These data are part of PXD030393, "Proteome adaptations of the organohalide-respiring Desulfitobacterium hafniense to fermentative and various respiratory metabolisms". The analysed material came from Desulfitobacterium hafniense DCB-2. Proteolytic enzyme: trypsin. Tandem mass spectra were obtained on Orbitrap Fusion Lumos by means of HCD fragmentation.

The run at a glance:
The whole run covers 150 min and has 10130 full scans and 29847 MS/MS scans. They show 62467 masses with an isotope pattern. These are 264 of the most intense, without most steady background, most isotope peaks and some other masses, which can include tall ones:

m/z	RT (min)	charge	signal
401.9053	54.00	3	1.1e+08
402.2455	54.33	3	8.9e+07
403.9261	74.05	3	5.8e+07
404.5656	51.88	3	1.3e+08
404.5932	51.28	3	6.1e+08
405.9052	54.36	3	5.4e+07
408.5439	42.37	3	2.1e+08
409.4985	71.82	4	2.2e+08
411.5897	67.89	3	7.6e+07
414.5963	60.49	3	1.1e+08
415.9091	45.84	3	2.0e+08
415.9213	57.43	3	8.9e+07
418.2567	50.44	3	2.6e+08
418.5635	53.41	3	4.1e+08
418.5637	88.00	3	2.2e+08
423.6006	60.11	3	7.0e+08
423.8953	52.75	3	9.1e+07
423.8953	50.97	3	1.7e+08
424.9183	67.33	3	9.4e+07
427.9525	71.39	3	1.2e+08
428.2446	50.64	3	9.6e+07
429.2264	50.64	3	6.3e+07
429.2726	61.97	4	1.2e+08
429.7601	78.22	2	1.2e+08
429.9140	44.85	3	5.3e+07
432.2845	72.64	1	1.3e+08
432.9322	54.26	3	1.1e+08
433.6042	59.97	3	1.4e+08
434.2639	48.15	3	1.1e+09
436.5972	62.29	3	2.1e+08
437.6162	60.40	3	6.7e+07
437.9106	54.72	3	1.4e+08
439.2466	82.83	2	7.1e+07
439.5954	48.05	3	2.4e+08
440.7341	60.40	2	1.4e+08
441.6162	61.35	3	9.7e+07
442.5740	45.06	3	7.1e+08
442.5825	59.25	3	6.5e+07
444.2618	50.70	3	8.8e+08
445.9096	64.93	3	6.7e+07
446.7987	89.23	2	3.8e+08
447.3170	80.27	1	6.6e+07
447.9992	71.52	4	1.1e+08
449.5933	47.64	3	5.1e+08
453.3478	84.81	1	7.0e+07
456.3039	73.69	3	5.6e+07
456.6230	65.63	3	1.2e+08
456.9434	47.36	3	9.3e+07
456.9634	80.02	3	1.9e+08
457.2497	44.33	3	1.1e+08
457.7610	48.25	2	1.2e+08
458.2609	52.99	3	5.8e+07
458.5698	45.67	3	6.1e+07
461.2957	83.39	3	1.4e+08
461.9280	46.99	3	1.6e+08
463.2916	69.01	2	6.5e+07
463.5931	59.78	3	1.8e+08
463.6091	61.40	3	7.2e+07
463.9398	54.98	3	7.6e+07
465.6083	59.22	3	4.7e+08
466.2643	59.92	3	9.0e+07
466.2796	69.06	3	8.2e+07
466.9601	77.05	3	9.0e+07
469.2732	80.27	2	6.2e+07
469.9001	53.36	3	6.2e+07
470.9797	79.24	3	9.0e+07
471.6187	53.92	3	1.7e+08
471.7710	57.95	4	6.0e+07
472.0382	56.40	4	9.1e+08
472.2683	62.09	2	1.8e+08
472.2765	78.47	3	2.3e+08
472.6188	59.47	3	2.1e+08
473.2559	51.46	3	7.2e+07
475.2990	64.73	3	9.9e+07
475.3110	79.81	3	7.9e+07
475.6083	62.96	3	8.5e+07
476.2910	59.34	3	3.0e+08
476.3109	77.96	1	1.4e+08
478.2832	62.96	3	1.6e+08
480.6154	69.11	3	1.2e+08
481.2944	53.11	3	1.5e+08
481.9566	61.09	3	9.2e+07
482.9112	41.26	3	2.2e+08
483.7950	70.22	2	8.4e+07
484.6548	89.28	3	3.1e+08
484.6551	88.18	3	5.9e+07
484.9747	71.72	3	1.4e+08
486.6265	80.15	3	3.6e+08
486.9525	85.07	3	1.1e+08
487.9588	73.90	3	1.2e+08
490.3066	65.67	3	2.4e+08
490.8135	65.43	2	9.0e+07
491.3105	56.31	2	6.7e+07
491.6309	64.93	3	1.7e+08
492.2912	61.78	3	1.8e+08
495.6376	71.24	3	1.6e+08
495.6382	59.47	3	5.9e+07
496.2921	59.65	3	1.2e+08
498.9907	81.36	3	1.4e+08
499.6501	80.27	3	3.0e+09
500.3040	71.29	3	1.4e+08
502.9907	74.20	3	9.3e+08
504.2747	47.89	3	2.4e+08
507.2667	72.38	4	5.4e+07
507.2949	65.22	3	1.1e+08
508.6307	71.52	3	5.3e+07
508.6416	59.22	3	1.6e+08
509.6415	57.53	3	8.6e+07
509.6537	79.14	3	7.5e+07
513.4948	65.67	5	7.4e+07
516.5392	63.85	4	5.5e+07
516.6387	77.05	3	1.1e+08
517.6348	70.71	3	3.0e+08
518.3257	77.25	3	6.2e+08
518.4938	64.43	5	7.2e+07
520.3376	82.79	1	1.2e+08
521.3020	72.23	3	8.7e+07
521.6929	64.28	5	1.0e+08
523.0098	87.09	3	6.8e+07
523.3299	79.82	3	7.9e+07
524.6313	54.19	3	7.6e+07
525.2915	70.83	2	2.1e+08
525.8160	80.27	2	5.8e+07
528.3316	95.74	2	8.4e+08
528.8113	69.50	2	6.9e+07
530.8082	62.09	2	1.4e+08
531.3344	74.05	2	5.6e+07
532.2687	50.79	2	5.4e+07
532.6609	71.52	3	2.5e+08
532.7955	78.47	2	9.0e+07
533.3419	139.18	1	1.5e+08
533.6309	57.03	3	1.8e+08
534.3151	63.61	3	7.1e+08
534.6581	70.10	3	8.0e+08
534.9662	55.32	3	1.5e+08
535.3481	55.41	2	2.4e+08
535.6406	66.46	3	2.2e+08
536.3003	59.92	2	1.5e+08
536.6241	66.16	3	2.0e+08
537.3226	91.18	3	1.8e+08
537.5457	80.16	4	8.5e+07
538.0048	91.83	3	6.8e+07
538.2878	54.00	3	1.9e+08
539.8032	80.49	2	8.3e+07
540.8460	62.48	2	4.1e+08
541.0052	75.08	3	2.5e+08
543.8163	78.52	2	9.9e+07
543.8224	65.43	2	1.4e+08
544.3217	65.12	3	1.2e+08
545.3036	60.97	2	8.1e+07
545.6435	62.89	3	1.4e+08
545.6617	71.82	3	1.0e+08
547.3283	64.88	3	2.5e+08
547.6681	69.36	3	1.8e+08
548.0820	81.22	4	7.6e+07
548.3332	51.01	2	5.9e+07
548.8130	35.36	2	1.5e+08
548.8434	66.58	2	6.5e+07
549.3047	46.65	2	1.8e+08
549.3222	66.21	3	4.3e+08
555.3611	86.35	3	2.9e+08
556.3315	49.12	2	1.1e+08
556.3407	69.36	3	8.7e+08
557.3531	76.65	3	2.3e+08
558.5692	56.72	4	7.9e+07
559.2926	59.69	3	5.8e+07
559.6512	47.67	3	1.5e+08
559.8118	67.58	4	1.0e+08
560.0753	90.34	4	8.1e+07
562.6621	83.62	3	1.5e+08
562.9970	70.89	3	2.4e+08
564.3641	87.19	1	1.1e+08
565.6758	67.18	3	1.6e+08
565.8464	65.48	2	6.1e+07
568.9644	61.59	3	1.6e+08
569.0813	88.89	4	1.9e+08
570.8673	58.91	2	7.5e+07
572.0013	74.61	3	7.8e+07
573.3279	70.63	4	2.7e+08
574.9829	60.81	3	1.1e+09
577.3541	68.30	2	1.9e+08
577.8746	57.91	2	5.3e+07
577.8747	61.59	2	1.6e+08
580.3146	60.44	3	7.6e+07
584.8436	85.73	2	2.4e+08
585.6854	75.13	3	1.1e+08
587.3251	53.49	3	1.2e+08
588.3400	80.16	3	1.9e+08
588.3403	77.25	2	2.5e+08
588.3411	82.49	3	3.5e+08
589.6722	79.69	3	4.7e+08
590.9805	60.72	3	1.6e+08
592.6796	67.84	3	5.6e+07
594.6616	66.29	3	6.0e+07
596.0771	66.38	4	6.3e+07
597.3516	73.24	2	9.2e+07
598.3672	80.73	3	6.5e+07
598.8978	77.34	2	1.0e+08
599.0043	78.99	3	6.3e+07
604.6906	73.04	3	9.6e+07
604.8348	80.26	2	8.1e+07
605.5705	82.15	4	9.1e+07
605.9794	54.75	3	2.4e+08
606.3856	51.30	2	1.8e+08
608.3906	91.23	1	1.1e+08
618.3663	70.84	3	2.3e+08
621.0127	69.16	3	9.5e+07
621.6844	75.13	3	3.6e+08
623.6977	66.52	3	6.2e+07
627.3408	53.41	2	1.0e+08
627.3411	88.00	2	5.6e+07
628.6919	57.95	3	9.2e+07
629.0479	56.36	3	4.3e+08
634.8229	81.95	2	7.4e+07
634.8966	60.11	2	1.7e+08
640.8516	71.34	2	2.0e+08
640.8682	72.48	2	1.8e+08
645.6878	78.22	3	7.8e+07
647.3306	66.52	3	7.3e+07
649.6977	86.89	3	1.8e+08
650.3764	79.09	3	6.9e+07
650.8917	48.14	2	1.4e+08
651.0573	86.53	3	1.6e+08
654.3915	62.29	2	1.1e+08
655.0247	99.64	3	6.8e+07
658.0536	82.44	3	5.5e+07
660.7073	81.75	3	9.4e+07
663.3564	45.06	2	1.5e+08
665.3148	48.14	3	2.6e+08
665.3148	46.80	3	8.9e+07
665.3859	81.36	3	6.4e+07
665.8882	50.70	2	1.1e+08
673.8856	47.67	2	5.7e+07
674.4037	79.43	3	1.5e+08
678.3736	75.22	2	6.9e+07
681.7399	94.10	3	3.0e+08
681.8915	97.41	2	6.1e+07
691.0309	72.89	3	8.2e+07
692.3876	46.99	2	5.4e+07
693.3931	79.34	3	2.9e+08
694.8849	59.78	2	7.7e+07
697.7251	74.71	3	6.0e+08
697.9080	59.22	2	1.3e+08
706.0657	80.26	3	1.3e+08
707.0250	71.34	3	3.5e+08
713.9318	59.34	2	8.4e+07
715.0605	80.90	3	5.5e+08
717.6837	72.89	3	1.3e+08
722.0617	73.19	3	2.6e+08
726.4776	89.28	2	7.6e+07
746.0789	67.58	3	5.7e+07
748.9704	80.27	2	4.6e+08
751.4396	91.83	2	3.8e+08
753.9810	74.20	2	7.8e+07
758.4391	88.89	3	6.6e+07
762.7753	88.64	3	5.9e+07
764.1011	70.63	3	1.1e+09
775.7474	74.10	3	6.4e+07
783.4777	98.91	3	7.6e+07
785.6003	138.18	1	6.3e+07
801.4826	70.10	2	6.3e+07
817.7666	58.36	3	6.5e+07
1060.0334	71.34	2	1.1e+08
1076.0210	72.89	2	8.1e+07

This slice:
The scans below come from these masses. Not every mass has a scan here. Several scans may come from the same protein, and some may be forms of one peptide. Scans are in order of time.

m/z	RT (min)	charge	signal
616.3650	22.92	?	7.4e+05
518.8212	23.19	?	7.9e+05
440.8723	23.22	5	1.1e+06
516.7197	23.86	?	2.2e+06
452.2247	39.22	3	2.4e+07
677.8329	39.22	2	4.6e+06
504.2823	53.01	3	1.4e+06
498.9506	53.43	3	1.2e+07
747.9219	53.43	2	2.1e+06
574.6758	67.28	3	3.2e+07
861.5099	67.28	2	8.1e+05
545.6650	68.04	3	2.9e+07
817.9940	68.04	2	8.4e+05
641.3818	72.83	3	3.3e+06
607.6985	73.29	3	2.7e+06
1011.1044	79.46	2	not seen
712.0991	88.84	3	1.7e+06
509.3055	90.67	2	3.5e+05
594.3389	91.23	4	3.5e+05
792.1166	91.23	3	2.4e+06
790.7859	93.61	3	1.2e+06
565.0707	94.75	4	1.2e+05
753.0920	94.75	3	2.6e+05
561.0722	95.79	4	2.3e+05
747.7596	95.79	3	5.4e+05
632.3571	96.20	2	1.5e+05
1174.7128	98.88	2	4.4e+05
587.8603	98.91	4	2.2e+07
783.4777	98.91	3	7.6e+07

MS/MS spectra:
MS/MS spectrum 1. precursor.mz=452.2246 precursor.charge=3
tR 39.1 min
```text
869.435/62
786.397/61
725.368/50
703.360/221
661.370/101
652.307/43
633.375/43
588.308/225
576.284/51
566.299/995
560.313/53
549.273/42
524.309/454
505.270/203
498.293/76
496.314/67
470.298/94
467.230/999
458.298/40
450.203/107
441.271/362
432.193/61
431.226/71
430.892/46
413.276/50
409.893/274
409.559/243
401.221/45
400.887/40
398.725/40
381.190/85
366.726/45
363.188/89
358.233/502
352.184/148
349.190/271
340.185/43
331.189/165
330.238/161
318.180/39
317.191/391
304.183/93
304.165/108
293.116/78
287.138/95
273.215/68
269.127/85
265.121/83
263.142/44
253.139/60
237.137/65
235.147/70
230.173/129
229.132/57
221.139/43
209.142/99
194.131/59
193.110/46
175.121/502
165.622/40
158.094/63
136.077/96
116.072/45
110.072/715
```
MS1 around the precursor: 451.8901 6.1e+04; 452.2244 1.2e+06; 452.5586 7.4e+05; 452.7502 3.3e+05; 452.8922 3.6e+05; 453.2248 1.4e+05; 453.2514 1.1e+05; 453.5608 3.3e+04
Sequence: [TMT6plex]-QM[Oxidation]M[Oxidation]HVYER (confidence 0.99)
From: UTP--glucose-1-phosphate uridylyltransferase (Dhaf_4514, B8FWL7)
Fragment assignments:
immonium H	110.072
immonium Y	136.077
y1-NH3	158.094
y1	175.121
internal HV-CO	209.142
intact tag	230.173
internal VY-CO	235.147
internal HV	237.137
internal VY	263.142
internal YE-CO	265.121
y2-NH3	287.138
internal YE	293.116
y2	304.165
a1	330.238
y5²⁺	352.184
b1	358.233
precursor-CH4SO³⁺	430.892
precursor-CH4SO³⁺ 13C	431.226
b2-CH4SO	441.271
y3-NH3	450.203
y3	467.230
b2	505.270
y4-NH3	549.273
y4	566.299
b3-CH4SO	588.308
b3	652.307
y5	703.360
b4-CH4SO	725.368
y6-CH4SO	786.397

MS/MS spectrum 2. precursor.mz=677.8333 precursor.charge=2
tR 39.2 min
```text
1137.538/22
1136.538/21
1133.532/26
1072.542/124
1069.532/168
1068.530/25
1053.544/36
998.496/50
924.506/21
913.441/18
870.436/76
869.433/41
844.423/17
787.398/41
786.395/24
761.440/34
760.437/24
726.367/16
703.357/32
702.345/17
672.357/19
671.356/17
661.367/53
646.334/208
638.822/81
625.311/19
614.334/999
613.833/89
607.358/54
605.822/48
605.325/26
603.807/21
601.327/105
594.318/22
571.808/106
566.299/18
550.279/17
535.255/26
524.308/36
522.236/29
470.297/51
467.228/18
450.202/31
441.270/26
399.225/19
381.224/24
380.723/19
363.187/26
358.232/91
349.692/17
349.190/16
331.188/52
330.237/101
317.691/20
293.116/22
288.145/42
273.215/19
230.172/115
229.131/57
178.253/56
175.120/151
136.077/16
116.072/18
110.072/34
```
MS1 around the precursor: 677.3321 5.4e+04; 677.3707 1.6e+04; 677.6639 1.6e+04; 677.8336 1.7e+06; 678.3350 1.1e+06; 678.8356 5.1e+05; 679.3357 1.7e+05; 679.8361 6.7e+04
Same neutral mass as scan 1, in a different charge state and at about the same time. The peaks in common include that scan's b1, y1, y3, y4 and y5.
Sequence: [TMT6plex]-QM[Oxidation]M[Oxidation]HVYER (confidence 0.90)
From: UTP--glucose-1-phosphate uridylyltransferase (Dhaf_4514, B8FWL7)
Fragment assignments:
immonium H	110.072
immonium Y	136.077
y1	175.120
intact tag	230.172
a1	330.237
b1	358.232
b2-CH4SO	441.270
y3-NH3	450.202
y3	467.228
y4	566.299
y5	703.357
y6-CH4SO	786.395

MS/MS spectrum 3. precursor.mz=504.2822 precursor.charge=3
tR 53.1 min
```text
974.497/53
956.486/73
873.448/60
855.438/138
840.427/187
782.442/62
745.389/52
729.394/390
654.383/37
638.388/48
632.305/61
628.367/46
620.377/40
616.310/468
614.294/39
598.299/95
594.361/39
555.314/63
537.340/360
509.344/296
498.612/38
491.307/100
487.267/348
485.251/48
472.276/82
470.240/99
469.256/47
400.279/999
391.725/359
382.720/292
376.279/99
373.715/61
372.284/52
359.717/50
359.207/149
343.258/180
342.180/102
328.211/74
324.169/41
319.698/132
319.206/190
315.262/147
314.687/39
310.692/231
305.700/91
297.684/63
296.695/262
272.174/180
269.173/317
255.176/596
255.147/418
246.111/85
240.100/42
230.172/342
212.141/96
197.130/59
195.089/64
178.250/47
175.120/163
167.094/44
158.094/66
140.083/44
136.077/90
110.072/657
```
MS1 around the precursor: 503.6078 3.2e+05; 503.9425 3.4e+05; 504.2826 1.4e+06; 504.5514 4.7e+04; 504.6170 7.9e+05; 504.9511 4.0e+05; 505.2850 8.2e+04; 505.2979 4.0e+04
Sequence: no confident match

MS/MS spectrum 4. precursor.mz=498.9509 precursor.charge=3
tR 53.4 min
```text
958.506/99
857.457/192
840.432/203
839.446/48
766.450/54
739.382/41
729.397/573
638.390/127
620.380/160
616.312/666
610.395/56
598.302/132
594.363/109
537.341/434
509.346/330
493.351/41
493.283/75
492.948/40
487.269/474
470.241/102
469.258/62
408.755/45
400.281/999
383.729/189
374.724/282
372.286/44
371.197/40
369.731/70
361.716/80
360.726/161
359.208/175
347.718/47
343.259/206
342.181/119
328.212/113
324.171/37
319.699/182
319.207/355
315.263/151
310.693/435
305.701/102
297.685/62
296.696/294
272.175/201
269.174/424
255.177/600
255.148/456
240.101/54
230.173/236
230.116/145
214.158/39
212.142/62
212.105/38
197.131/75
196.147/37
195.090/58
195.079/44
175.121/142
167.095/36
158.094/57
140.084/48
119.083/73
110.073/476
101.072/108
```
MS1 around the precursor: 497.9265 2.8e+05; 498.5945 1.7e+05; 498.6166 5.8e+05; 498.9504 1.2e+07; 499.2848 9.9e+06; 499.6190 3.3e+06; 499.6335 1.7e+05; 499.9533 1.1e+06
Sequence: [TMT6plex]-IGHTQIEQSPR (confidence 0.99)
From: TRAP dicarboxylate transporter-DctP subunit (Dhaf_1793, B8FQE9)
Fragment assignments:
immonium Q	101.072
immonium H	110.073
y1-NH3	158.094
internal GH-CO	167.095
y1	175.121
internal GH	195.090
internal TQ-H2O	212.105
internal TQ	230.116
intact tag	230.173
y2-NH3	255.148
b3²⁺	269.174
y2	272.175
b4-H2O²⁺	310.693
a1	315.263
b4²⁺	319.699
y3-NH3	342.181
b1	343.259
y3	359.208
internal QIE	371.197
a2	372.286
b5-H2O²⁺	374.724
b5²⁺	383.729
b2	400.281
y4-H2O	469.258
y4-NH3	470.241
y4	487.269
precursor-H2O³⁺	492.948
a3	509.346
b3	537.341
y5-H2O	598.302
a4	610.395
y5	616.312
b4-H2O	620.380
b4	638.390
y6	729.397
b5	766.450
y7-H2O	839.446
y7-NH3	840.432
y7	857.457
y8	958.506

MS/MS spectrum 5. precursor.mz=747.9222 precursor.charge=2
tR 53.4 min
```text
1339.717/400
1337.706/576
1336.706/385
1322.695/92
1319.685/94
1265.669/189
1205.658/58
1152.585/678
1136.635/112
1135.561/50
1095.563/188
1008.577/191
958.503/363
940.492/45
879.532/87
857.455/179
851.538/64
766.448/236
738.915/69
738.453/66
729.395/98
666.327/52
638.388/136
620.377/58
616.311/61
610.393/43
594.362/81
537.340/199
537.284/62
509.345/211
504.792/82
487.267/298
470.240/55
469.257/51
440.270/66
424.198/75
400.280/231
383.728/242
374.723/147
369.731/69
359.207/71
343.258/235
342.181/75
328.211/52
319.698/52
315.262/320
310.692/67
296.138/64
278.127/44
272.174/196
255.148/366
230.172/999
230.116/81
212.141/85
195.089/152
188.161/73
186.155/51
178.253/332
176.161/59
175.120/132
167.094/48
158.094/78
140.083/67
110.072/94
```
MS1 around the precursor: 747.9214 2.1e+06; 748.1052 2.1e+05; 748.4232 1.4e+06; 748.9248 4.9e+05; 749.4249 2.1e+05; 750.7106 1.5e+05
The same neutral mass as scan 4, at another charge and at about the same time. Shared peaks include that scan's y1, y2, y3, y4, y5, y6, y7 and y8.
Sequence: [TMT6plex]-IGHTQIEQSPR (confidence 0.99)
From: TRAP dicarboxylate transporter-DctP subunit (Dhaf_1793, B8FQE9)
Fragment assignments:
immonium H	110.072
y1-NH3	158.094
internal GH-CO	167.094
y1	175.120
internal GH	195.089
internal TQ	230.116
intact tag	230.172
y2-NH3	255.148
y2	272.174
internal GHT-H2O	278.127
internal GHT	296.138
a1	315.262
y3-NH3	342.181
b1	343.258
y3	359.207
b5-H2O²⁺	374.723
b5²⁺	383.728
b2	400.280
internal GHTQ	424.198
b6²⁺	440.270
y4-H2O	469.257
y4-NH3	470.240
y4	487.267
b7²⁺	504.792
a3	509.345
b3	537.340
a4	610.393
y5	616.311
b4-H2O	620.377
b4	638.388
y6	729.395
a5	738.453
precursor-H2O²⁺	738.915
b5	766.448
a6	851.538
y7	857.455
b6	879.532
y8-H2O	940.492
y8	958.503
b7	1008.577
y9	1095.563
y10-NH3	1135.561
b8	1136.635
y10	1152.585
b9-H2O	1205.658

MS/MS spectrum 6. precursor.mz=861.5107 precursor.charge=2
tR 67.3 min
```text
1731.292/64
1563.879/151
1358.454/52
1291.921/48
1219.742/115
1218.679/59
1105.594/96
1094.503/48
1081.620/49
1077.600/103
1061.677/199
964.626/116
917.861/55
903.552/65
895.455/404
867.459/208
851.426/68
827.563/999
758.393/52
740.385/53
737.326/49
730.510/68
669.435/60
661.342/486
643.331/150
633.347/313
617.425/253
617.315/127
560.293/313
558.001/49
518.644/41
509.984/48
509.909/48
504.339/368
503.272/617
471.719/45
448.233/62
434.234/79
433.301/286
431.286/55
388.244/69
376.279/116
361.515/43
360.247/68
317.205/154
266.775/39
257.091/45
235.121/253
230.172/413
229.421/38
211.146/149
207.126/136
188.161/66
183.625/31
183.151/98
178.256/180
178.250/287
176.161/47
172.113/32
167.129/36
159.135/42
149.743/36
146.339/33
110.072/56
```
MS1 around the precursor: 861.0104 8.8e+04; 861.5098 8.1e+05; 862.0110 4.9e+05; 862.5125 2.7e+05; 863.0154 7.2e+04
Sequence: [TMT6plex]-SADGTPHPIIAGK[TMT6plex] (confidence 0.99)
From: Pyridoxamine 5'-phosphate oxidase-related FMN-binding (Dhaf_0013, B8FXX7)
Fragment assignments:
immonium H	110.072
internal PI-CO	183.151
internal PH-CO	207.126
internal PI	211.146
intact tag	230.172
internal PH	235.121
b1	317.205
a2	360.247
y1	376.279
b2	388.244
y2	433.301
b7²⁺	448.233
b3	503.272
y3	504.339
b4	560.293
y4	617.425
a5	633.347
b5-H2O	643.331
b5	661.342
y5	730.510
b6-H2O	740.385
b6	758.393
y6	827.563
a7	867.459
b7	895.455
y7	964.626
y8	1061.677
a9	1077.600
b9	1105.594
b10	1218.679
y10	1219.742

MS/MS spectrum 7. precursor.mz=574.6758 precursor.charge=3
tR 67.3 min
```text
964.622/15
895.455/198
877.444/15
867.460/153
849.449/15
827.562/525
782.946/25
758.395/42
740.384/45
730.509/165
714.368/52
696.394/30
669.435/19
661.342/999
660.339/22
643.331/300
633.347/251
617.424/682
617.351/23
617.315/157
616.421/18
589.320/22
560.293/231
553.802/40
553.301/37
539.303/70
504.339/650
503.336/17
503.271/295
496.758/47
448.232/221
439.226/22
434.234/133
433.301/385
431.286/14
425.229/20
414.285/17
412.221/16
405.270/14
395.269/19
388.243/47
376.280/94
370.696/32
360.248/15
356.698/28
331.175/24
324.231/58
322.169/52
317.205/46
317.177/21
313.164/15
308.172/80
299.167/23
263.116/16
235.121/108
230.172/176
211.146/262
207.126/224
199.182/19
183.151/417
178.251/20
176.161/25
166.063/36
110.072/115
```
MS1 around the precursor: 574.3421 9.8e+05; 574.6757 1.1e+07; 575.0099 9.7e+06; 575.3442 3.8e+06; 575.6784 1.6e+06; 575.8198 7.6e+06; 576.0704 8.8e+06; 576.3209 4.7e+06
The same neutral mass as scan 6, in a different charge state and at about the same time. The peaks in common include scan 6's b7²⁺, y1, y2, y3, y4, y5, y6 and y7.
Sequence: [TMT6plex]-SADGTPHPIIAGK[TMT6plex] (confidence 0.99)
From: Pyridoxamine 5'-phosphate oxidase-related FMN-binding (Dhaf_0013, B8FXX7)
Fragment assignments:
immonium H	110.072
internal PI-CO	183.151
internal PH-CO	207.126
internal PI	211.146
intact tag	230.172
internal PH	235.121
b1	317.205
internal PII	324.231
a2	360.248
y1	376.280
b2	388.243
internal PIIA	395.269
y6²⁺	414.285
y2	433.301
b7-H2O²⁺	439.226
b7²⁺	448.232
b8²⁺	496.758
b3	503.271
y3	504.339
b9²⁺	553.301
b9²⁺ 13C	553.802
b4	560.293
y4	617.424
a5	633.347
b5-H2O	643.331
b5	661.342
y5	730.509
b6-H2O	740.384
b6	758.395
y6	827.562
a7	867.460
b7-H2O	877.444
b7	895.455
y7	964.622

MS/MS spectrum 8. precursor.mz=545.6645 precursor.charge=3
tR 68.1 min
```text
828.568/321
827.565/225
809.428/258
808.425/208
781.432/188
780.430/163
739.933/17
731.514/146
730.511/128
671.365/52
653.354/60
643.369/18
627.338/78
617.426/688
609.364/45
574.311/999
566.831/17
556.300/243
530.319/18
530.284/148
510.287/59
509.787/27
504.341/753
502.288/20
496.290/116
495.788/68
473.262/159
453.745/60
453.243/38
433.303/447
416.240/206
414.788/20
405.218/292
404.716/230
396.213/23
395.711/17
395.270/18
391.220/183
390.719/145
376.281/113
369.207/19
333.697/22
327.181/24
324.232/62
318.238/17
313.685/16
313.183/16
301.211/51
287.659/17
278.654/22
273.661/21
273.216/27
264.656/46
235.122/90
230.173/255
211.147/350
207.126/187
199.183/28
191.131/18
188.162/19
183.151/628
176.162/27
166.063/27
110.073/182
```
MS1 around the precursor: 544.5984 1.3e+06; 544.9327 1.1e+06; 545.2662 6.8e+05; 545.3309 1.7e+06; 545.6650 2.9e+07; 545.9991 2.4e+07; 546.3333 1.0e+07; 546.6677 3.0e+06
Compared with scan 7, this peptide measures about 87.03 Da lighter. The peaks in common include that scan's y1, y2, y3, y4, y5 and y6. Moved by the same mass: that scan's b2 to 301.211 (b1 here), b3 to 416.240 (b2 here), b4 to 473.262 (b3 here), b5 to 574.311 (b4 here), b6 to 671.365 (b5 here).
Sequence: [TMT6plex]-ADGTPHPIIAGK[TMT6plex] (confidence 0.99)
From: Pyridoxamine 5'-phosphate oxidase-related FMN-binding (Dhaf_0013, B8FXX7)
Fragment assignments:
immonium H	110.073
internal PI-CO	183.151
internal PH-CO	207.126
internal PI	211.147
intact tag	230.173
internal PH	235.122
a1	273.216
b1	301.211
internal PII	324.232
y1	376.281
internal PIIA	395.270
b6-H2O²⁺	395.711
b6²⁺	404.716
b2	416.240
y2	433.303
b7²⁺	453.243
b3	473.262
y3	504.341
b8²⁺	509.787
b4-H2O	556.300
b4	574.311
y4	617.426
a5	643.369
b5-H2O	653.354
b5	671.365
y5	730.511
a6	780.430
b6	808.425
y6	827.565

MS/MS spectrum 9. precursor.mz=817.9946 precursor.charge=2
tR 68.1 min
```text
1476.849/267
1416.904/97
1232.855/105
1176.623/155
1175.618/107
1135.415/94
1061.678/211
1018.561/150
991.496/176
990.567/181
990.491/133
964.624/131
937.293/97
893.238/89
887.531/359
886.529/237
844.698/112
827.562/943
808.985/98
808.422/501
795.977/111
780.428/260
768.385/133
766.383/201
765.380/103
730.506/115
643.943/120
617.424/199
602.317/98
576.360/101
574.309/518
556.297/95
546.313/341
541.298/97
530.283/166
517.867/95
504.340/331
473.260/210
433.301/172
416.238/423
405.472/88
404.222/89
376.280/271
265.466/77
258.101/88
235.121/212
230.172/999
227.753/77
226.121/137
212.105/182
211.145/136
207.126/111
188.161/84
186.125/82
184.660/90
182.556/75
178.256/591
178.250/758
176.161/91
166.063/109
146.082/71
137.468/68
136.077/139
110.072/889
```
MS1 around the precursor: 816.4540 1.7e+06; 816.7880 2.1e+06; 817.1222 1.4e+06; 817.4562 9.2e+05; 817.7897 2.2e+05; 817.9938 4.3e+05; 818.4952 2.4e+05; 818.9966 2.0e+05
Same neutral mass as scan 8, at another charge and at about the same time. Shared peaks include scan 8's b4, b6, y1, y2, y3, y4, y5 and y6.
Sequence: [TMT6plex]-ADGTPHPIIAGK[TMT6plex] (confidence 0.99)
From: Pyridoxamine 5'-phosphate oxidase-related FMN-binding (Dhaf_0013, B8FXX7)
Fragment assignments:
immonium H	110.072
intact tag	230.172
y1	376.280
b2	416.238
y2	433.301
b3	473.260
y3	504.340
a4	546.313
b4-H2O	556.297
b4	574.309
y4	617.424
y5	730.506
a6	780.428
b6	808.422
precursor-H2O²⁺	808.985
y6	827.562
y7	964.624
a8	990.567
b8	1018.561
y8	1061.678

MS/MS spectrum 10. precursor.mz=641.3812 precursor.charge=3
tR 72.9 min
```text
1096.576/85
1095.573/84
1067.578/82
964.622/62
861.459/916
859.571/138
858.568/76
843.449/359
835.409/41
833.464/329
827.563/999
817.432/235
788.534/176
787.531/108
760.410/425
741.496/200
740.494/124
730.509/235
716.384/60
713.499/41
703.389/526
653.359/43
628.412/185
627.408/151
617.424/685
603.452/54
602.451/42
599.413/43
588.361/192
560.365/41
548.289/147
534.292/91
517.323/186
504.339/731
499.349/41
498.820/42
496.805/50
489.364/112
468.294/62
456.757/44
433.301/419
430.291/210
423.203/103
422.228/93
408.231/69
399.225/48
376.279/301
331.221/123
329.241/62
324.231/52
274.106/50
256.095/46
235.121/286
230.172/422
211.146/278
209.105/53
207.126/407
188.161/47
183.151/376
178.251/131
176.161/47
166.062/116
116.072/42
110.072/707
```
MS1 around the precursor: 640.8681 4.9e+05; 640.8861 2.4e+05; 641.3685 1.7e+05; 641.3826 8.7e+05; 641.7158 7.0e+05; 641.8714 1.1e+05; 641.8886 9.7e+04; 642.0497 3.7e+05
Compared with scan 6, the neutral mass is about 200.11 Da heavier. The peaks in common include that scan's y1, y2, y3, y4, y5, y6 and y7. Shifted by that mass: that scan's b1 to 517.323 (b3 here), b2 to 588.361 (b4 here), b3 to 703.389 (b5 here), b4 to 760.410 (b6 here), b5 to 861.459 (b7 here).
Sequence: [TMT6plex]-TVSADGTPHPIIAGK[TMT6plex] (confidence 0.99)
From: Pyridoxamine 5'-phosphate oxidase-related FMN-binding (Dhaf_0013, B8FXX7)
Fragment assignments:
immonium H	110.072
internal PI-CO	183.151
internal PH-CO	207.126
internal PI	211.146
intact tag	230.172
internal PH	235.121
internal SAD-H2O	256.095
internal SAD	274.106
internal PII	324.231
b1	331.221
y1	376.279
b2	430.291
y2	433.301
y3	504.339
b3	517.323
b9²⁺	548.289
a4	560.365
b4	588.361
y4-H2O	599.413
y4	617.424
b11²⁺	653.359
b5	703.389
y5	730.509
b6	760.410
y6	827.563
a7	833.464
b7-H2O	843.449
b7	861.459
y7	964.622
a9	1067.578
b9	1095.573
b9 13C	1096.576

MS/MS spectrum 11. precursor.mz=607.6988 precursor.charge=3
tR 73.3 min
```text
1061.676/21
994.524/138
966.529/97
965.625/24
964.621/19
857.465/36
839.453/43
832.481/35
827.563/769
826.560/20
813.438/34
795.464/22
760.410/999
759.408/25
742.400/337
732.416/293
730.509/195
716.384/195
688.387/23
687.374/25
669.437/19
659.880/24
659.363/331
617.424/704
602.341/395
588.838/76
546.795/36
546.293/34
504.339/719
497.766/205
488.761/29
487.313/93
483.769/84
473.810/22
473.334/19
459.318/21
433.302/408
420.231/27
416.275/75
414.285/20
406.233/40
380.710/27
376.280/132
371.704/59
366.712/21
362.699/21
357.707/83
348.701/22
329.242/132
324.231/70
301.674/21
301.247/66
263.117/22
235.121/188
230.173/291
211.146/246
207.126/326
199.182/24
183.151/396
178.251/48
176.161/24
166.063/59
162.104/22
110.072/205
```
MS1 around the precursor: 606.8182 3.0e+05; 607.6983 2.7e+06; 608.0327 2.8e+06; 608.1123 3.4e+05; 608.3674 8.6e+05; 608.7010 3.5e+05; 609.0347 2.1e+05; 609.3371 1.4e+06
Against scan 6, the neutral mass is about 99.07 Da heavier. Shared peaks include that scan's y1, y2, y3, y4, y5, y6, y7 and y8. Moved by the same mass: that scan's b1 to 416.275 (b2 here), b2 to 487.313 (b3 here), b3 to 602.341 (b4 here), b4 to 659.363 (b5 here), b5 to 760.410 (b6 here).
Sequence: [TMT6plex]-VSADGTPHPIIAGK[TMT6plex] (confidence 0.99)
From: Pyridoxamine 5'-phosphate oxidase-related FMN-binding (Dhaf_0013, B8FXX7)
Fragment assignments:
immonium H	110.072
internal PI-CO	183.151
internal PH-CO	207.126
internal PI	211.146
intact tag	230.173
internal PH	235.121
a1	301.247
internal PII	324.231
b1	329.242
y1	376.280
y6²⁺	414.285
b2	416.275
y2	433.302
a3	459.318
b3	487.313
b8-H2O²⁺	488.761
b8²⁺	497.766
y3	504.339
b9²⁺	546.293
b9²⁺ 13C	546.795
b4	602.341
y4	617.424
b5	659.363
y5	730.509
a6	732.416
b6-H2O	742.400
b6	760.410
y6	827.563
b7-H2O	839.453
b7	857.465
y7	964.621
a8	966.529
b8	994.524
y8	1061.676

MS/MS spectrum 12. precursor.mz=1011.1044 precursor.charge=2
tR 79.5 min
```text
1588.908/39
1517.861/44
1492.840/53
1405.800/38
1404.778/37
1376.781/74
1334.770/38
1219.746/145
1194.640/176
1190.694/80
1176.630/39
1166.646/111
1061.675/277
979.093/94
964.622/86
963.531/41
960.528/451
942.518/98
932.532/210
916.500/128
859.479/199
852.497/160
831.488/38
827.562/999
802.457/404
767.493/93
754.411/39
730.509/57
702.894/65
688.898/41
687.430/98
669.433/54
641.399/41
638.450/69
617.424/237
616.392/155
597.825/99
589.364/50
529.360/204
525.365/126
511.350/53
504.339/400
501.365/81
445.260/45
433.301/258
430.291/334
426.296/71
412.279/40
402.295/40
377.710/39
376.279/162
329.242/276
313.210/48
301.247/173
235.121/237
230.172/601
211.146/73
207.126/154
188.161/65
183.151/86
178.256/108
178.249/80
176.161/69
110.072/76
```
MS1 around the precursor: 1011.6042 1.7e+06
Relative to scan 10, the neutral mass is about 99.07 Da heavier. Shared peaks include scan 10's y1, y2, y3, y4, y5, y6 and y7. Moved by the same mass: that scan's b1 to 430.291 (b2 here), b2 to 529.360 (b3 here), b3 to 616.392 (b4 here), b4 to 687.430 (b5 here), b5 to 802.457 (b6 here).
Sequence: [TMT6plex]-VTVSADGTPHPIIAGK[TMT6plex] (confidence 0.99)
From: Pyridoxamine 5'-phosphate oxidase-related FMN-binding (Dhaf_0013, B8FXX7)
Fragment assignments:
immonium H	110.072
internal PI-CO	183.151
internal PH-CO	207.126
internal PI	211.146
intact tag	230.172
internal PH	235.121
a1	301.247
b1	329.242
y1	376.279
a2	402.295
b2-H2O	412.279
b2	430.291
y2	433.301
internal PHPI	445.260
a3	501.365
y3	504.339
b3-H2O	511.350
b3	529.360
b10²⁺	597.825
b4	616.392
y4	617.424
b5	687.430
b12²⁺	702.894
y5	730.509
b6	802.457
y6	827.562
a7	831.488
b7	859.479
a8	932.532
b8-H2O	942.518
b8	960.528
y7	964.622
y8	1061.675
a10	1166.646
b10-H2O	1176.630
b10	1194.640
y10	1219.746
y11	1334.770
a12	1376.781
b12	1404.778
y12	1405.800
y13	1492.840
b13	1517.861
b14	1588.908

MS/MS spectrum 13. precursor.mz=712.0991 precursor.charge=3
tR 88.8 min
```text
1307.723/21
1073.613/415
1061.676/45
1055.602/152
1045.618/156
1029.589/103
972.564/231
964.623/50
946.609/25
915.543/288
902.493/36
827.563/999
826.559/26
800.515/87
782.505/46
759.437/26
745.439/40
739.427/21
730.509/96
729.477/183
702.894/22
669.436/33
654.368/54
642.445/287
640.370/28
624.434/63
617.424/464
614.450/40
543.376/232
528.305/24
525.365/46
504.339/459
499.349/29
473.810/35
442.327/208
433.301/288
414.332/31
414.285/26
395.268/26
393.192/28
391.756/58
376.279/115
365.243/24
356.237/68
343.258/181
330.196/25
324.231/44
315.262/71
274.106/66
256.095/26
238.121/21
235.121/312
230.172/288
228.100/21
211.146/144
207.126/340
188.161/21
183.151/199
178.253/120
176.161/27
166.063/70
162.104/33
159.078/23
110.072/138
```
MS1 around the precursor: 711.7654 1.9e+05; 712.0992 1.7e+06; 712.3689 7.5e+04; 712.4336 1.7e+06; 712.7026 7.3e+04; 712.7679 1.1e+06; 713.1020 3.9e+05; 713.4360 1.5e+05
Relative to scan 12, the neutral mass is about 113.08 Da heavier. Shared peaks include scan 12's y1, y2, y3, y4, y5, y6, y7 and y8. Shifted by that mass: that scan's b1 to 442.327 (b2 here), b2 to 543.376 (b3 here), b3 to 642.445 (b4 here), b4 to 729.477 (b5 here), b5 to 800.515 (b6 here).
Sequence: [TMT6plex]-LVTVSADGTPHPIIAGK[TMT6plex] (confidence 0.99)
From: Pyridoxamine 5'-phosphate oxidase-related FMN-binding (Dhaf_0013, B8FXX7)
Fragment assignments:
immonium H	110.072
internal SA	159.078
internal PI-CO	183.151
internal PH-CO	207.126
internal PI	211.146
intact tag	230.172
internal PH	235.121
internal SAD-H2O	256.095
internal SAD	274.106
a1	315.262
internal PII	324.231
b1	343.258
y1	376.279
internal GTPH	393.192
internal PIIA	395.268
y6²⁺	414.285
a2	414.332
y2	433.301
b2	442.327
y3	504.339
b3-H2O	525.365
b3	543.376
a4	614.450
y4	617.424
b4-H2O	624.434
b4	642.445
b11²⁺	654.368
b12²⁺	702.894
b5	729.477
y5	730.509
b13²⁺	759.437
b6-H2O	782.505
b6	800.515
y6	827.563
b7	915.543
y7	964.623
b8	972.564
a9	1045.618
b9-H2O	1055.602
y8	1061.676
b9	1073.613
b11	1307.723

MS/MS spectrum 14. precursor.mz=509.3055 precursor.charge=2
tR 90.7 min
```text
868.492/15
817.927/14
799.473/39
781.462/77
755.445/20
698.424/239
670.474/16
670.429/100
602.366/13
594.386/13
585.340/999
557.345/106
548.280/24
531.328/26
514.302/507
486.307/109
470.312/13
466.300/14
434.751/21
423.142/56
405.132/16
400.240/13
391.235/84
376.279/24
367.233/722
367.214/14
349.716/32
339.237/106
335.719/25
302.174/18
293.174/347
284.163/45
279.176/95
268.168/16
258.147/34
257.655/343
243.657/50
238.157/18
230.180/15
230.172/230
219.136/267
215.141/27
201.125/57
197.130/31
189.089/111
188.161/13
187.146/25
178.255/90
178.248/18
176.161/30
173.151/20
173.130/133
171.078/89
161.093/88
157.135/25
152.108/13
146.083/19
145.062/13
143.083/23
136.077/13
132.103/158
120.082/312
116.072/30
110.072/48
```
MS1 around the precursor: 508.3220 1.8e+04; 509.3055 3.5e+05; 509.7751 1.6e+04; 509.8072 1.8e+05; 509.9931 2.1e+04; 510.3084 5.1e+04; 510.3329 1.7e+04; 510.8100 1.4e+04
Sequence: [TMT6plex]-HFALTSL (confidence 0.98)
From: TRAP dicarboxylate transporter-DctP subunit (Dhaf_1793, B8FQE9)
Fragment assignments:
immonium H	110.072
immonium F	120.082
y1	132.103
internal TS-CO	161.093
internal TS-H2O	171.078
internal LT-CO	187.146
internal TS	189.089
internal LT-H2O	197.130
y2-H2O	201.125
internal LT	215.141
y2	219.136
intact tag	230.172
y3-H2O	302.174
a1	339.237
b4²⁺	349.716
b1	367.233
b5-H2O²⁺	391.235
b5²⁺	400.240
b6-H2O²⁺	434.751
a2	486.307
b2	514.302
a3	557.345
b3	585.340
a4	670.429
b4	698.424
b5-H2O	781.462
b5	799.473
b6-H2O	868.492

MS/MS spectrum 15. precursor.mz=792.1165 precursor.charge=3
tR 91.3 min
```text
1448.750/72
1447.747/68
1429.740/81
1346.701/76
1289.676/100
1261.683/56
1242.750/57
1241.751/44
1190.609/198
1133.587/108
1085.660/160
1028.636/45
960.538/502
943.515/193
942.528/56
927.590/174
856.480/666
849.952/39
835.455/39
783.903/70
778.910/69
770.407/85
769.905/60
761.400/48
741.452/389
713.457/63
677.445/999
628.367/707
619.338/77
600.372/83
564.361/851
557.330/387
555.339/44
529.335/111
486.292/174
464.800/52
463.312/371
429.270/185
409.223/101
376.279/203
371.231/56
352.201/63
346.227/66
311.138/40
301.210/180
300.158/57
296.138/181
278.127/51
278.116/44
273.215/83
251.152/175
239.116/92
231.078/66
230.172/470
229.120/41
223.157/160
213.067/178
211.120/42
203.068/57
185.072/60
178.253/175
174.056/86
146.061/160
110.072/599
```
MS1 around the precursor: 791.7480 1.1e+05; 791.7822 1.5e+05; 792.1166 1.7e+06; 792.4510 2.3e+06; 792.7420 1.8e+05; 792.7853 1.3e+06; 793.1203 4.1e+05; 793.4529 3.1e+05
Sequence: [TMT6plex]-AQGAAIDSW[Trp->Kynurenin]GVGTHLITSK[TMT6plex] (confidence 0.90)
From: Nicotinate phosphoribosyltransferase (Dhaf_0797, B8FWX4)
Fragment assignments:
immonium H	110.072
internal DS	203.068
internal TH-CO	211.120
y2-H2O²⁺	223.157
internal ID	229.120
intact tag	230.172
internal TH	239.116
internal HL	251.152
a1	273.215
internal SW[Trp->Kynurenin]	278.116
internal GTH-H2O	278.127
internal GTH	296.138
internal AID	300.158
b1	301.210
internal THL	352.201
y1	376.279
internal GTHL	409.223
b2	429.270
y2	463.312
b3	486.292
a4	529.335
b4	557.330
y3	564.361
a5	600.372
b5	628.367
y4	677.445
a6	713.457
b6	741.452
b14-H2O²⁺	783.903
b7	856.480
y6	927.590
b8	943.515
y7	1028.636
y8	1085.660
b9	1133.587
b10	1190.609
y10	1241.751
y10 13C	1242.750
a11	1261.683
b11	1289.676
b12	1346.701
b13-H2O	1429.740
b13	1447.747
b13 13C	1448.750

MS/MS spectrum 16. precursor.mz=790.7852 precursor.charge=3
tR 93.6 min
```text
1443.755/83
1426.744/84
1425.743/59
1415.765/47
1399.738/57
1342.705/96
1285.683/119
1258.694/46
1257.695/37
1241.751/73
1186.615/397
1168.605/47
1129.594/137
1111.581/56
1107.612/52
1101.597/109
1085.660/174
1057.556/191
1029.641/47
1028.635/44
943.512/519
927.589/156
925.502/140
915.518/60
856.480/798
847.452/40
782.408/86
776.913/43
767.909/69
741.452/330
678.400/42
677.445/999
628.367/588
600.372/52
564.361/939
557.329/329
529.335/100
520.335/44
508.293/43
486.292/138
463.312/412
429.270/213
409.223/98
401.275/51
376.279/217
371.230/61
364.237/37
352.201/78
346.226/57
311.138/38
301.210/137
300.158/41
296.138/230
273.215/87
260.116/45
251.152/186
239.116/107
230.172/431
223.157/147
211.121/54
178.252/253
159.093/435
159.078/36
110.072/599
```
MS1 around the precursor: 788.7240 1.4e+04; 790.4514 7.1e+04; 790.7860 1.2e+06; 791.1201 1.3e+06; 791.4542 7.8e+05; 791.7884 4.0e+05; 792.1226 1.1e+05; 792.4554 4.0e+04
Compared with scan 15, the neutral mass is about 3.99 Da lighter. Shared peaks include scan 15's y1, y2, y3, y4, y6, y7, y8 and y10. Shifted by that mass: that scan's b9 to 1129.594, b10 to 1186.615, b11 to 1285.683, b12 to 1342.705, b13 to 1443.755.
Sequence: [TMT6plex]-AQGAAIDSWGVGTHLITSK[TMT6plex] (confidence 0.99)
From: Nicotinate phosphoribosyltransferase (Dhaf_0797, B8FWX4)
Fragment assignments:
immonium H	110.072
internal GT	159.078
immonium W	159.093
internal TH-CO	211.121
y2-H2O²⁺	223.157
intact tag	230.172
internal TH	239.116
internal HL	251.152
a1	273.215
internal GTH	296.138
internal AID	300.158
b1	301.210
internal THL	352.201
internal HLI	364.237
y1	376.279
a2	401.275
internal GTHL	409.223
b2	429.270
y2	463.312
b3	486.292
a4	529.335
b4	557.329
y3	564.361
a5	600.372
b5	628.367
y4	677.445
b6	741.452
b15²⁺	847.452
b7	856.480
a8	915.518
b8-H2O	925.502
y6	927.589
b8	943.512
y7	1028.635
y7 13C	1029.641
y8	1085.660
a9	1101.597
b9-H2O	1111.581
b9	1129.594
b10-H2O	1168.605
b10	1186.615
y10	1241.751
a11	1257.695
a11 13C	1258.694
b11	1285.683
b12	1342.705
a13	1415.765
b13-H2O	1425.743
b13-H2O 13C	1426.744
b13	1443.755

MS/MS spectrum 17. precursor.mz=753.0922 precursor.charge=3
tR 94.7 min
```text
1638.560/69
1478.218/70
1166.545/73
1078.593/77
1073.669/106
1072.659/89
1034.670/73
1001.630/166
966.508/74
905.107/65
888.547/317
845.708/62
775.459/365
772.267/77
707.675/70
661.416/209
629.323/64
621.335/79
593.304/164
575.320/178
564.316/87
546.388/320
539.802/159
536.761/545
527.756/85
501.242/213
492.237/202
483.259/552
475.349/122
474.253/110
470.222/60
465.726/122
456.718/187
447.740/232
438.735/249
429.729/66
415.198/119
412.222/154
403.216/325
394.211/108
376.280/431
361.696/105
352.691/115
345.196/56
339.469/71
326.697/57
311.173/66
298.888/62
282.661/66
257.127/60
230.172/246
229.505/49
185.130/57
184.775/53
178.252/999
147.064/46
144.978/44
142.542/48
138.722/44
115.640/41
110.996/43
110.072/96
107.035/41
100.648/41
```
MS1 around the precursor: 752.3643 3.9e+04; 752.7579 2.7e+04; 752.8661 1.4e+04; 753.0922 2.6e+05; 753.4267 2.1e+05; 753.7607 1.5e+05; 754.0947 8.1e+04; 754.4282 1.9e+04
Sequence: [TMT6plex]-C[Carbamidomethyl]GAH[Oxidation]GTTAALALLNDAVK[TMT6plex] (confidence 0.70)
From: UPF0210 protein Dhaf_1127 (Dhaf_1127, B8FZW3), if the peptide is right
Fragment assignments:
immonium H	110.072
intact tag	230.172
y1	376.280
b6²⁺	415.198
b7-H2O²⁺	456.718
b7²⁺	465.726
y2	475.349
b8-H2O²⁺	492.237
b8²⁺	501.242
b9-H2O²⁺	527.756
b9²⁺	536.761
y3	546.388
b10²⁺	593.304
y4	661.416
y5	775.459
y6	888.547
y7	1001.630
y8	1072.659
y8 13C	1073.669

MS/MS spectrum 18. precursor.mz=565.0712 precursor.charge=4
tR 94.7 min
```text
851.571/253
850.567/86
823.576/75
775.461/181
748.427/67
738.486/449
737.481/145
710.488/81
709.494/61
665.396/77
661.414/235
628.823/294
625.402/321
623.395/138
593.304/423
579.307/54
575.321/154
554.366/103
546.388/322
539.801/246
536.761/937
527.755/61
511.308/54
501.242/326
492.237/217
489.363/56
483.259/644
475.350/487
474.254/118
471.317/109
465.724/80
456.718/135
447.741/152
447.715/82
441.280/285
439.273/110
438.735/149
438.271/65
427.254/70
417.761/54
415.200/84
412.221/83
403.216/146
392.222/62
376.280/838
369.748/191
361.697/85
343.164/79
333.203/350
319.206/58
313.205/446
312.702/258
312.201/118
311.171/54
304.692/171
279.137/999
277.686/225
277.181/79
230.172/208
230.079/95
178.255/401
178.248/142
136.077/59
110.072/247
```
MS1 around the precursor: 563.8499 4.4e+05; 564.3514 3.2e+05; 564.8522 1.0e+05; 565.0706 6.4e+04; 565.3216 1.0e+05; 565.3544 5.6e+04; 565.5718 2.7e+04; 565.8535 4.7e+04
Sequence: [TMT6plex]-C[Carbamidomethyl]GAH[Oxidation]GTTAALALLNDAVK[TMT6plex] (confidence 0.70)
From: UPF0210 protein Dhaf_1127 (Dhaf_1127, B8FZW3), if the peptide is right
Fragment assignments:
immonium H	110.072
intact tag	230.172
internal LND	343.164
y1	376.280
b6²⁺	415.200
b7-H2O²⁺	456.718
b7²⁺	465.724
y2	475.350
b8-H2O²⁺	492.237
b8²⁺	501.242
b9-H2O²⁺	527.755
b9²⁺	536.761
y3	546.388
b10²⁺	593.304
b11²⁺	628.823
y4	661.414
y5	775.461

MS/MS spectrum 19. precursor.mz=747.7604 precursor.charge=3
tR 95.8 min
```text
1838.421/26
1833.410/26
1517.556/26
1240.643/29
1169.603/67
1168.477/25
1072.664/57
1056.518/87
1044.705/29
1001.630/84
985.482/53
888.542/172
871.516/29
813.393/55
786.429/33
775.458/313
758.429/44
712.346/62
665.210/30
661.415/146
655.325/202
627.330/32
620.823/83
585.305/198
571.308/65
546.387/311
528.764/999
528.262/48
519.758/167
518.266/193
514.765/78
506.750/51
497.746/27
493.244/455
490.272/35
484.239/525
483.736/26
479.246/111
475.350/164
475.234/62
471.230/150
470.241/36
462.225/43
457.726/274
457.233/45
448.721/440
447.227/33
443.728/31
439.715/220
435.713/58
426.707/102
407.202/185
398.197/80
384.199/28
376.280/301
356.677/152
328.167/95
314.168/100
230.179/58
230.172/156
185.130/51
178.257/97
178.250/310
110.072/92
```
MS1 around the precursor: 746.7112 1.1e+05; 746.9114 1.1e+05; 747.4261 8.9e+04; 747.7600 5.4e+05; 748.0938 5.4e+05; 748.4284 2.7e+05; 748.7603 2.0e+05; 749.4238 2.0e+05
Sequence: [TMT6plex]-C[Carbamidomethyl]GAHGTTAALALLNDAVK[TMT6plex] (confidence 0.99)
From: UPF0210 protein Dhaf_1127 (Dhaf_1127, B8FZW3)
Fragment assignments:
immonium H	110.072
internal AL	185.130
intact tag	230.172
b4²⁺	328.167
b5²⁺	356.677
y1	376.280
b6-H2O²⁺	398.197
b6²⁺	407.202
b2	447.227
b7-H2O²⁺	448.721
b7²⁺	457.726
y2	475.350
b8-H2O²⁺	484.239
a3	490.272
b8²⁺	493.244
b3	518.266
b9-H2O²⁺	519.758
b9²⁺	528.764
y3	546.387
b10²⁺	585.305
b11²⁺	620.823
a4	627.330
b4	655.325
y4	661.415
b5	712.346
y5-NH3	758.429
y5	775.458
b6	813.393
y6-NH3	871.516
y6	888.542
b8	985.482
y7	1001.630
b9	1056.518
y8	1072.664
b10	1169.603
b11	1240.643

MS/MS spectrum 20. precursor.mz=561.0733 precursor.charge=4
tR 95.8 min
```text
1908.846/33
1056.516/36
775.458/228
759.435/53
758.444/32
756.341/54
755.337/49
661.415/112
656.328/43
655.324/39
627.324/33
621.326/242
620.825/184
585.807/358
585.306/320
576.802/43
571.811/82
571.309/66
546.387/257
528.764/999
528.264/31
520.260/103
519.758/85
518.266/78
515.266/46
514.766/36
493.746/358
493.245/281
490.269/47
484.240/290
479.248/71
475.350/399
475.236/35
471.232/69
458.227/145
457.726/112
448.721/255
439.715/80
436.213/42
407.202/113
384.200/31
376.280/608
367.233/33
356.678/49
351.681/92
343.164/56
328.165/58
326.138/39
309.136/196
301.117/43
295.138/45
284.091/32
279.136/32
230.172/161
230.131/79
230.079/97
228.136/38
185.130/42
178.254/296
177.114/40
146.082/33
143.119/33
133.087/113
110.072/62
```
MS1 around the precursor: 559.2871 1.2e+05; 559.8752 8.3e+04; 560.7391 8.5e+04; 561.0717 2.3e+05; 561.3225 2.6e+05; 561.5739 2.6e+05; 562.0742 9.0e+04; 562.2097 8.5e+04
The same neutral mass as scan 19, in a different charge state and at about the same time. Shared peaks include scan 19's b9²⁺, b10²⁺, b11²⁺, y1, y2, y3, y4 and y5.
Sequence: [TMT6plex]-C[Carbamidomethyl]GAHGTTAALALLNDAVK[TMT6plex] (confidence 0.99)
From: UPF0210 protein Dhaf_1127 (Dhaf_1127, B8FZW3)
Fragment assignments:
immonium H	110.072
internal AL	185.130
internal LN	228.136
internal ND	230.079
intact tag	230.172
internal NDA	301.117
b4²⁺	328.165
internal LND	343.164
b5²⁺	356.678
y1	376.280
b6²⁺	407.202
b7-H2O²⁺	448.721
b7²⁺	457.726
y2	475.350
b8-H2O²⁺	484.240
a3	490.269
b8²⁺	493.245
b3	518.266
b9-H2O²⁺	519.758
b9-H2O²⁺ 13C	520.260
b9²⁺	528.764
y3	546.387
b10²⁺	585.306
b10²⁺ 13C	585.807
b11²⁺	620.825
b11²⁺ 13C	621.326
b4	655.324
y4	661.415
y5	775.458
b9	1056.516

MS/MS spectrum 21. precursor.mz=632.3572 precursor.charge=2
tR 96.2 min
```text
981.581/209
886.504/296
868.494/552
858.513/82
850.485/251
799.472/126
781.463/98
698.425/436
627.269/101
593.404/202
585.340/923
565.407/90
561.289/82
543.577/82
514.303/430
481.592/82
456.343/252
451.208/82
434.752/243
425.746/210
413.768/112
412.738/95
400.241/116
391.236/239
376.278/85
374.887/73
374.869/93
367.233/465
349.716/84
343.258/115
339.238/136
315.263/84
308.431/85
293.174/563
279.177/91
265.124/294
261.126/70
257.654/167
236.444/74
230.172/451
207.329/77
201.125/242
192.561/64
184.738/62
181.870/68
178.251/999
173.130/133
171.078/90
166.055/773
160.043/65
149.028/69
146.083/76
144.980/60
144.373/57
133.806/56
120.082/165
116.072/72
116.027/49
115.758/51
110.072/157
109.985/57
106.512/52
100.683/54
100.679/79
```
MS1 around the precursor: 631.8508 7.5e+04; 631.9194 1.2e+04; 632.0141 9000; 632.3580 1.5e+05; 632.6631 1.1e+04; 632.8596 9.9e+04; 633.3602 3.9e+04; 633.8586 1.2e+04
Compared with scan 14, this peptide measures about 246.10 Da heavier. The peaks in common include that scan's b1, b2, b3, b4, b4²⁺, b5 and b5²⁺.
Sequence: [TMT6plex]-HFALTSLVM[Oxidation] (confidence 0.99)
From: TRAP dicarboxylate transporter-DctP subunit (Dhaf_1793, B8FQE9)
Fragment assignments:
immonium H	110.072
immonium F	120.082
y1	166.055
y2-CH4SO	201.125
intact tag	230.172
y2	265.124
a1	339.238
b4²⁺	349.716
b1	367.233
b5-H2O²⁺	391.236
b5²⁺	400.241
b6-H2O²⁺	434.752
b2	514.303
b3	585.340
b4	698.425
b5-H2O	781.463
b5	799.472
a6	858.513
b6-H2O	868.494
b6	886.504
b7-H2O	981.581

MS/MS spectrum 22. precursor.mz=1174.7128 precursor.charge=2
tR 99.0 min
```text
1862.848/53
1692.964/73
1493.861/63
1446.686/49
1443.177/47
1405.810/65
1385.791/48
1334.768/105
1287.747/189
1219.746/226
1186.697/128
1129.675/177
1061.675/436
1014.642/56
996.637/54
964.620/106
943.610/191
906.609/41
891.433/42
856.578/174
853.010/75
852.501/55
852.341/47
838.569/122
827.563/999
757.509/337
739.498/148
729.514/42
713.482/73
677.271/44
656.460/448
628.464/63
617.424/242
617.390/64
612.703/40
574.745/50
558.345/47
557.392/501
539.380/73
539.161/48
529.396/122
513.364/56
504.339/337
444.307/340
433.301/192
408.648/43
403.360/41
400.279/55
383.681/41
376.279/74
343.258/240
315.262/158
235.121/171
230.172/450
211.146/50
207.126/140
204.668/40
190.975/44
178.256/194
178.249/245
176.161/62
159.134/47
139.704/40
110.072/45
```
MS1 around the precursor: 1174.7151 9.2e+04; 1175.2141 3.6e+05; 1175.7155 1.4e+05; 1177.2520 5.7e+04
Relative to scan 13, this peptide measures about 214.14 Da heavier. Recurring here: that scan's b1, y1, y2, y3, y4, y6, y7 and y8. Shifted by that mass: that scan's b2 to 656.460 (b4 here), b3 to 757.509 (b5 here), b4 to 856.578 (b6 here), b5 to 943.610 (b7 here), b6 to 1014.642 (b8 here).
Sequence: [TMT6plex]-ITLVTVSADGTPHPIIAGK[TMT6plex] (confidence 0.99)
From: Pyridoxamine 5'-phosphate oxidase-related FMN-binding (Dhaf_0013, B8FXX7)
Fragment assignments:
immonium H	110.072
internal PH-CO	207.126
internal PI	211.146
intact tag	230.172
internal PH	235.121
a1	315.262
b1	343.258
y1	376.279
y2	433.301
b2	444.307
y3	504.339
a3	529.396
b3-H2O	539.380
b3	557.392
internal PHPII	558.345
y4	617.424
a4	628.464
b4	656.460
y5-NH3	713.482
a5	729.514
b5-H2O	739.498
b5	757.509
y6	827.563
b6-H2O	838.569
b6	856.578
b7	943.610
y7	964.620
b8-H2O	996.637
b8	1014.642
y8	1061.675
b9	1129.675
b10	1186.697
y10	1219.746
b11	1287.747
y11	1334.768
y12	1405.810
y15	1692.964

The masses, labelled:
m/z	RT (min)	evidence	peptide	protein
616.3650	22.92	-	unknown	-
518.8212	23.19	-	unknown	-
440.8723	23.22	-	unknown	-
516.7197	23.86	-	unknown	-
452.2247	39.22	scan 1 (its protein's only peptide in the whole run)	[TMT6plex]-QM[Oxidation]M[Oxidation]HVYER	UTP--glucose-1-phosphate uridylyltransferase (B8FWL7) (rests on one peptide)
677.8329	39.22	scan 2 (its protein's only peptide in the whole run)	[TMT6plex]-QM[Oxidation]M[Oxidation]HVYER	UTP--glucose-1-phosphate uridylyltransferase (B8FWL7) (rests on one peptide)
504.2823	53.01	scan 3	unknown	-
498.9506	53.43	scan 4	[TMT6plex]-IGHTQIEQSPR	TRAP dicarboxylate transporter-DctP subunit (B8FQE9)
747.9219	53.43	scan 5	[TMT6plex]-IGHTQIEQSPR	TRAP dicarboxylate transporter-DctP subunit (B8FQE9)
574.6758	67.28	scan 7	[TMT6plex]-SADGTPHPIIAGK[TMT6plex]	Pyridoxamine 5'-phosphate oxidase-related FMN-binding (B8FXX7)
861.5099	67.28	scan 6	[TMT6plex]-SADGTPHPIIAGK[TMT6plex]	Pyridoxamine 5'-phosphate oxidase-related FMN-binding (B8FXX7)
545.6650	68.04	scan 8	[TMT6plex]-ADGTPHPIIAGK[TMT6plex]	Pyridoxamine 5'-phosphate oxidase-related FMN-binding (B8FXX7)
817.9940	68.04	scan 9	[TMT6plex]-ADGTPHPIIAGK[TMT6plex]	Pyridoxamine 5'-phosphate oxidase-related FMN-binding (B8FXX7)
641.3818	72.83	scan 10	[TMT6plex]-TVSADGTPHPIIAGK[TMT6plex]	Pyridoxamine 5'-phosphate oxidase-related FMN-binding (B8FXX7)
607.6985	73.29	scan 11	[TMT6plex]-VSADGTPHPIIAGK[TMT6plex]	Pyridoxamine 5'-phosphate oxidase-related FMN-binding (B8FXX7)
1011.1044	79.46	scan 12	[TMT6plex]-VTVSADGTPHPIIAGK[TMT6plex]	Pyridoxamine 5'-phosphate oxidase-related FMN-binding (B8FXX7)
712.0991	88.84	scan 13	[TMT6plex]-LVTVSADGTPHPIIAGK[TMT6plex]	Pyridoxamine 5'-phosphate oxidase-related FMN-binding (B8FXX7)
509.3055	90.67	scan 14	[TMT6plex]-HFALTSL	TRAP dicarboxylate transporter-DctP subunit (B8FQE9)
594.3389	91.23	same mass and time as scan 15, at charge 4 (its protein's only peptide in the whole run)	[TMT6plex]-AQGAAIDSW[Trp->Kynurenin]GVGTHLITSK[TMT6plex]	Nicotinate phosphoribosyltransferase (B8FWX4) (rests on one peptide)
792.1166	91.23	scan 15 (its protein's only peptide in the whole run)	[TMT6plex]-AQGAAIDSW[Trp->Kynurenin]GVGTHLITSK[TMT6plex]	Nicotinate phosphoribosyltransferase (B8FWX4) (rests on one peptide)
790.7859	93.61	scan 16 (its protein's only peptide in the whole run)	[TMT6plex]-AQGAAIDSWGVGTHLITSK[TMT6plex]	Nicotinate phosphoribosyltransferase (B8FWX4) (rests on one peptide)
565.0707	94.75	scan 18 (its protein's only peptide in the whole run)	[TMT6plex]-C[Carbamidomethyl]GAH[Oxidation]GTTAALALLNDAVK[TMT6plex] (uncertain)	UPF0210 protein Dhaf_1127 (B8FZW3), if the peptide is right (rests on one peptide)
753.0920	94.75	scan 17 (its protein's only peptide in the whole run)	[TMT6plex]-C[Carbamidomethyl]GAH[Oxidation]GTTAALALLNDAVK[TMT6plex] (uncertain)	UPF0210 protein Dhaf_1127 (B8FZW3), if the peptide is right (rests on one peptide)
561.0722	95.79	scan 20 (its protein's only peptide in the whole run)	[TMT6plex]-C[Carbamidomethyl]GAHGTTAALALLNDAVK[TMT6plex]	UPF0210 protein Dhaf_1127 (B8FZW3) (rests on one peptide)
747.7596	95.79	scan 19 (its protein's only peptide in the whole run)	[TMT6plex]-C[Carbamidomethyl]GAHGTTAALALLNDAVK[TMT6plex]	UPF0210 protein Dhaf_1127 (B8FZW3) (rests on one peptide)
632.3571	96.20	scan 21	[TMT6plex]-HFALTSLVM[Oxidation]	TRAP dicarboxylate transporter-DctP subunit (B8FQE9)
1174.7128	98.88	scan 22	[TMT6plex]-ITLVTVSADGTPHPIIAGK[TMT6plex]	Pyridoxamine 5'-phosphate oxidase-related FMN-binding (B8FXX7)
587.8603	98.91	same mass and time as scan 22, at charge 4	[TMT6plex]-ITLVTVSADGTPHPIIAGK[TMT6plex]	Pyridoxamine 5'-phosphate oxidase-related FMN-binding (B8FXX7)
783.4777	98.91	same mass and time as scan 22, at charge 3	[TMT6plex]-ITLVTVSADGTPHPIIAGK[TMT6plex]	Pyridoxamine 5'-phosphate oxidase-related FMN-binding (B8FXX7)

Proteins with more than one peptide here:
- Scans 4, 5, 14 and 21: 3 peptides of TRAP dicarboxylate transporter-DctP subunit (Dhaf_1793, B8FQE9). These scans cover residues 44-54 and 245-253 of its 346 residues.
- Scans 6, 7, 8, 9, 10, 11, 12, 13 and 22: 7 peptides of Pyridoxamine 5'-phosphate oxidase-related FMN-binding (Dhaf_0013, B8FXX7). These scans cover residues 17-35 of its 101 residues.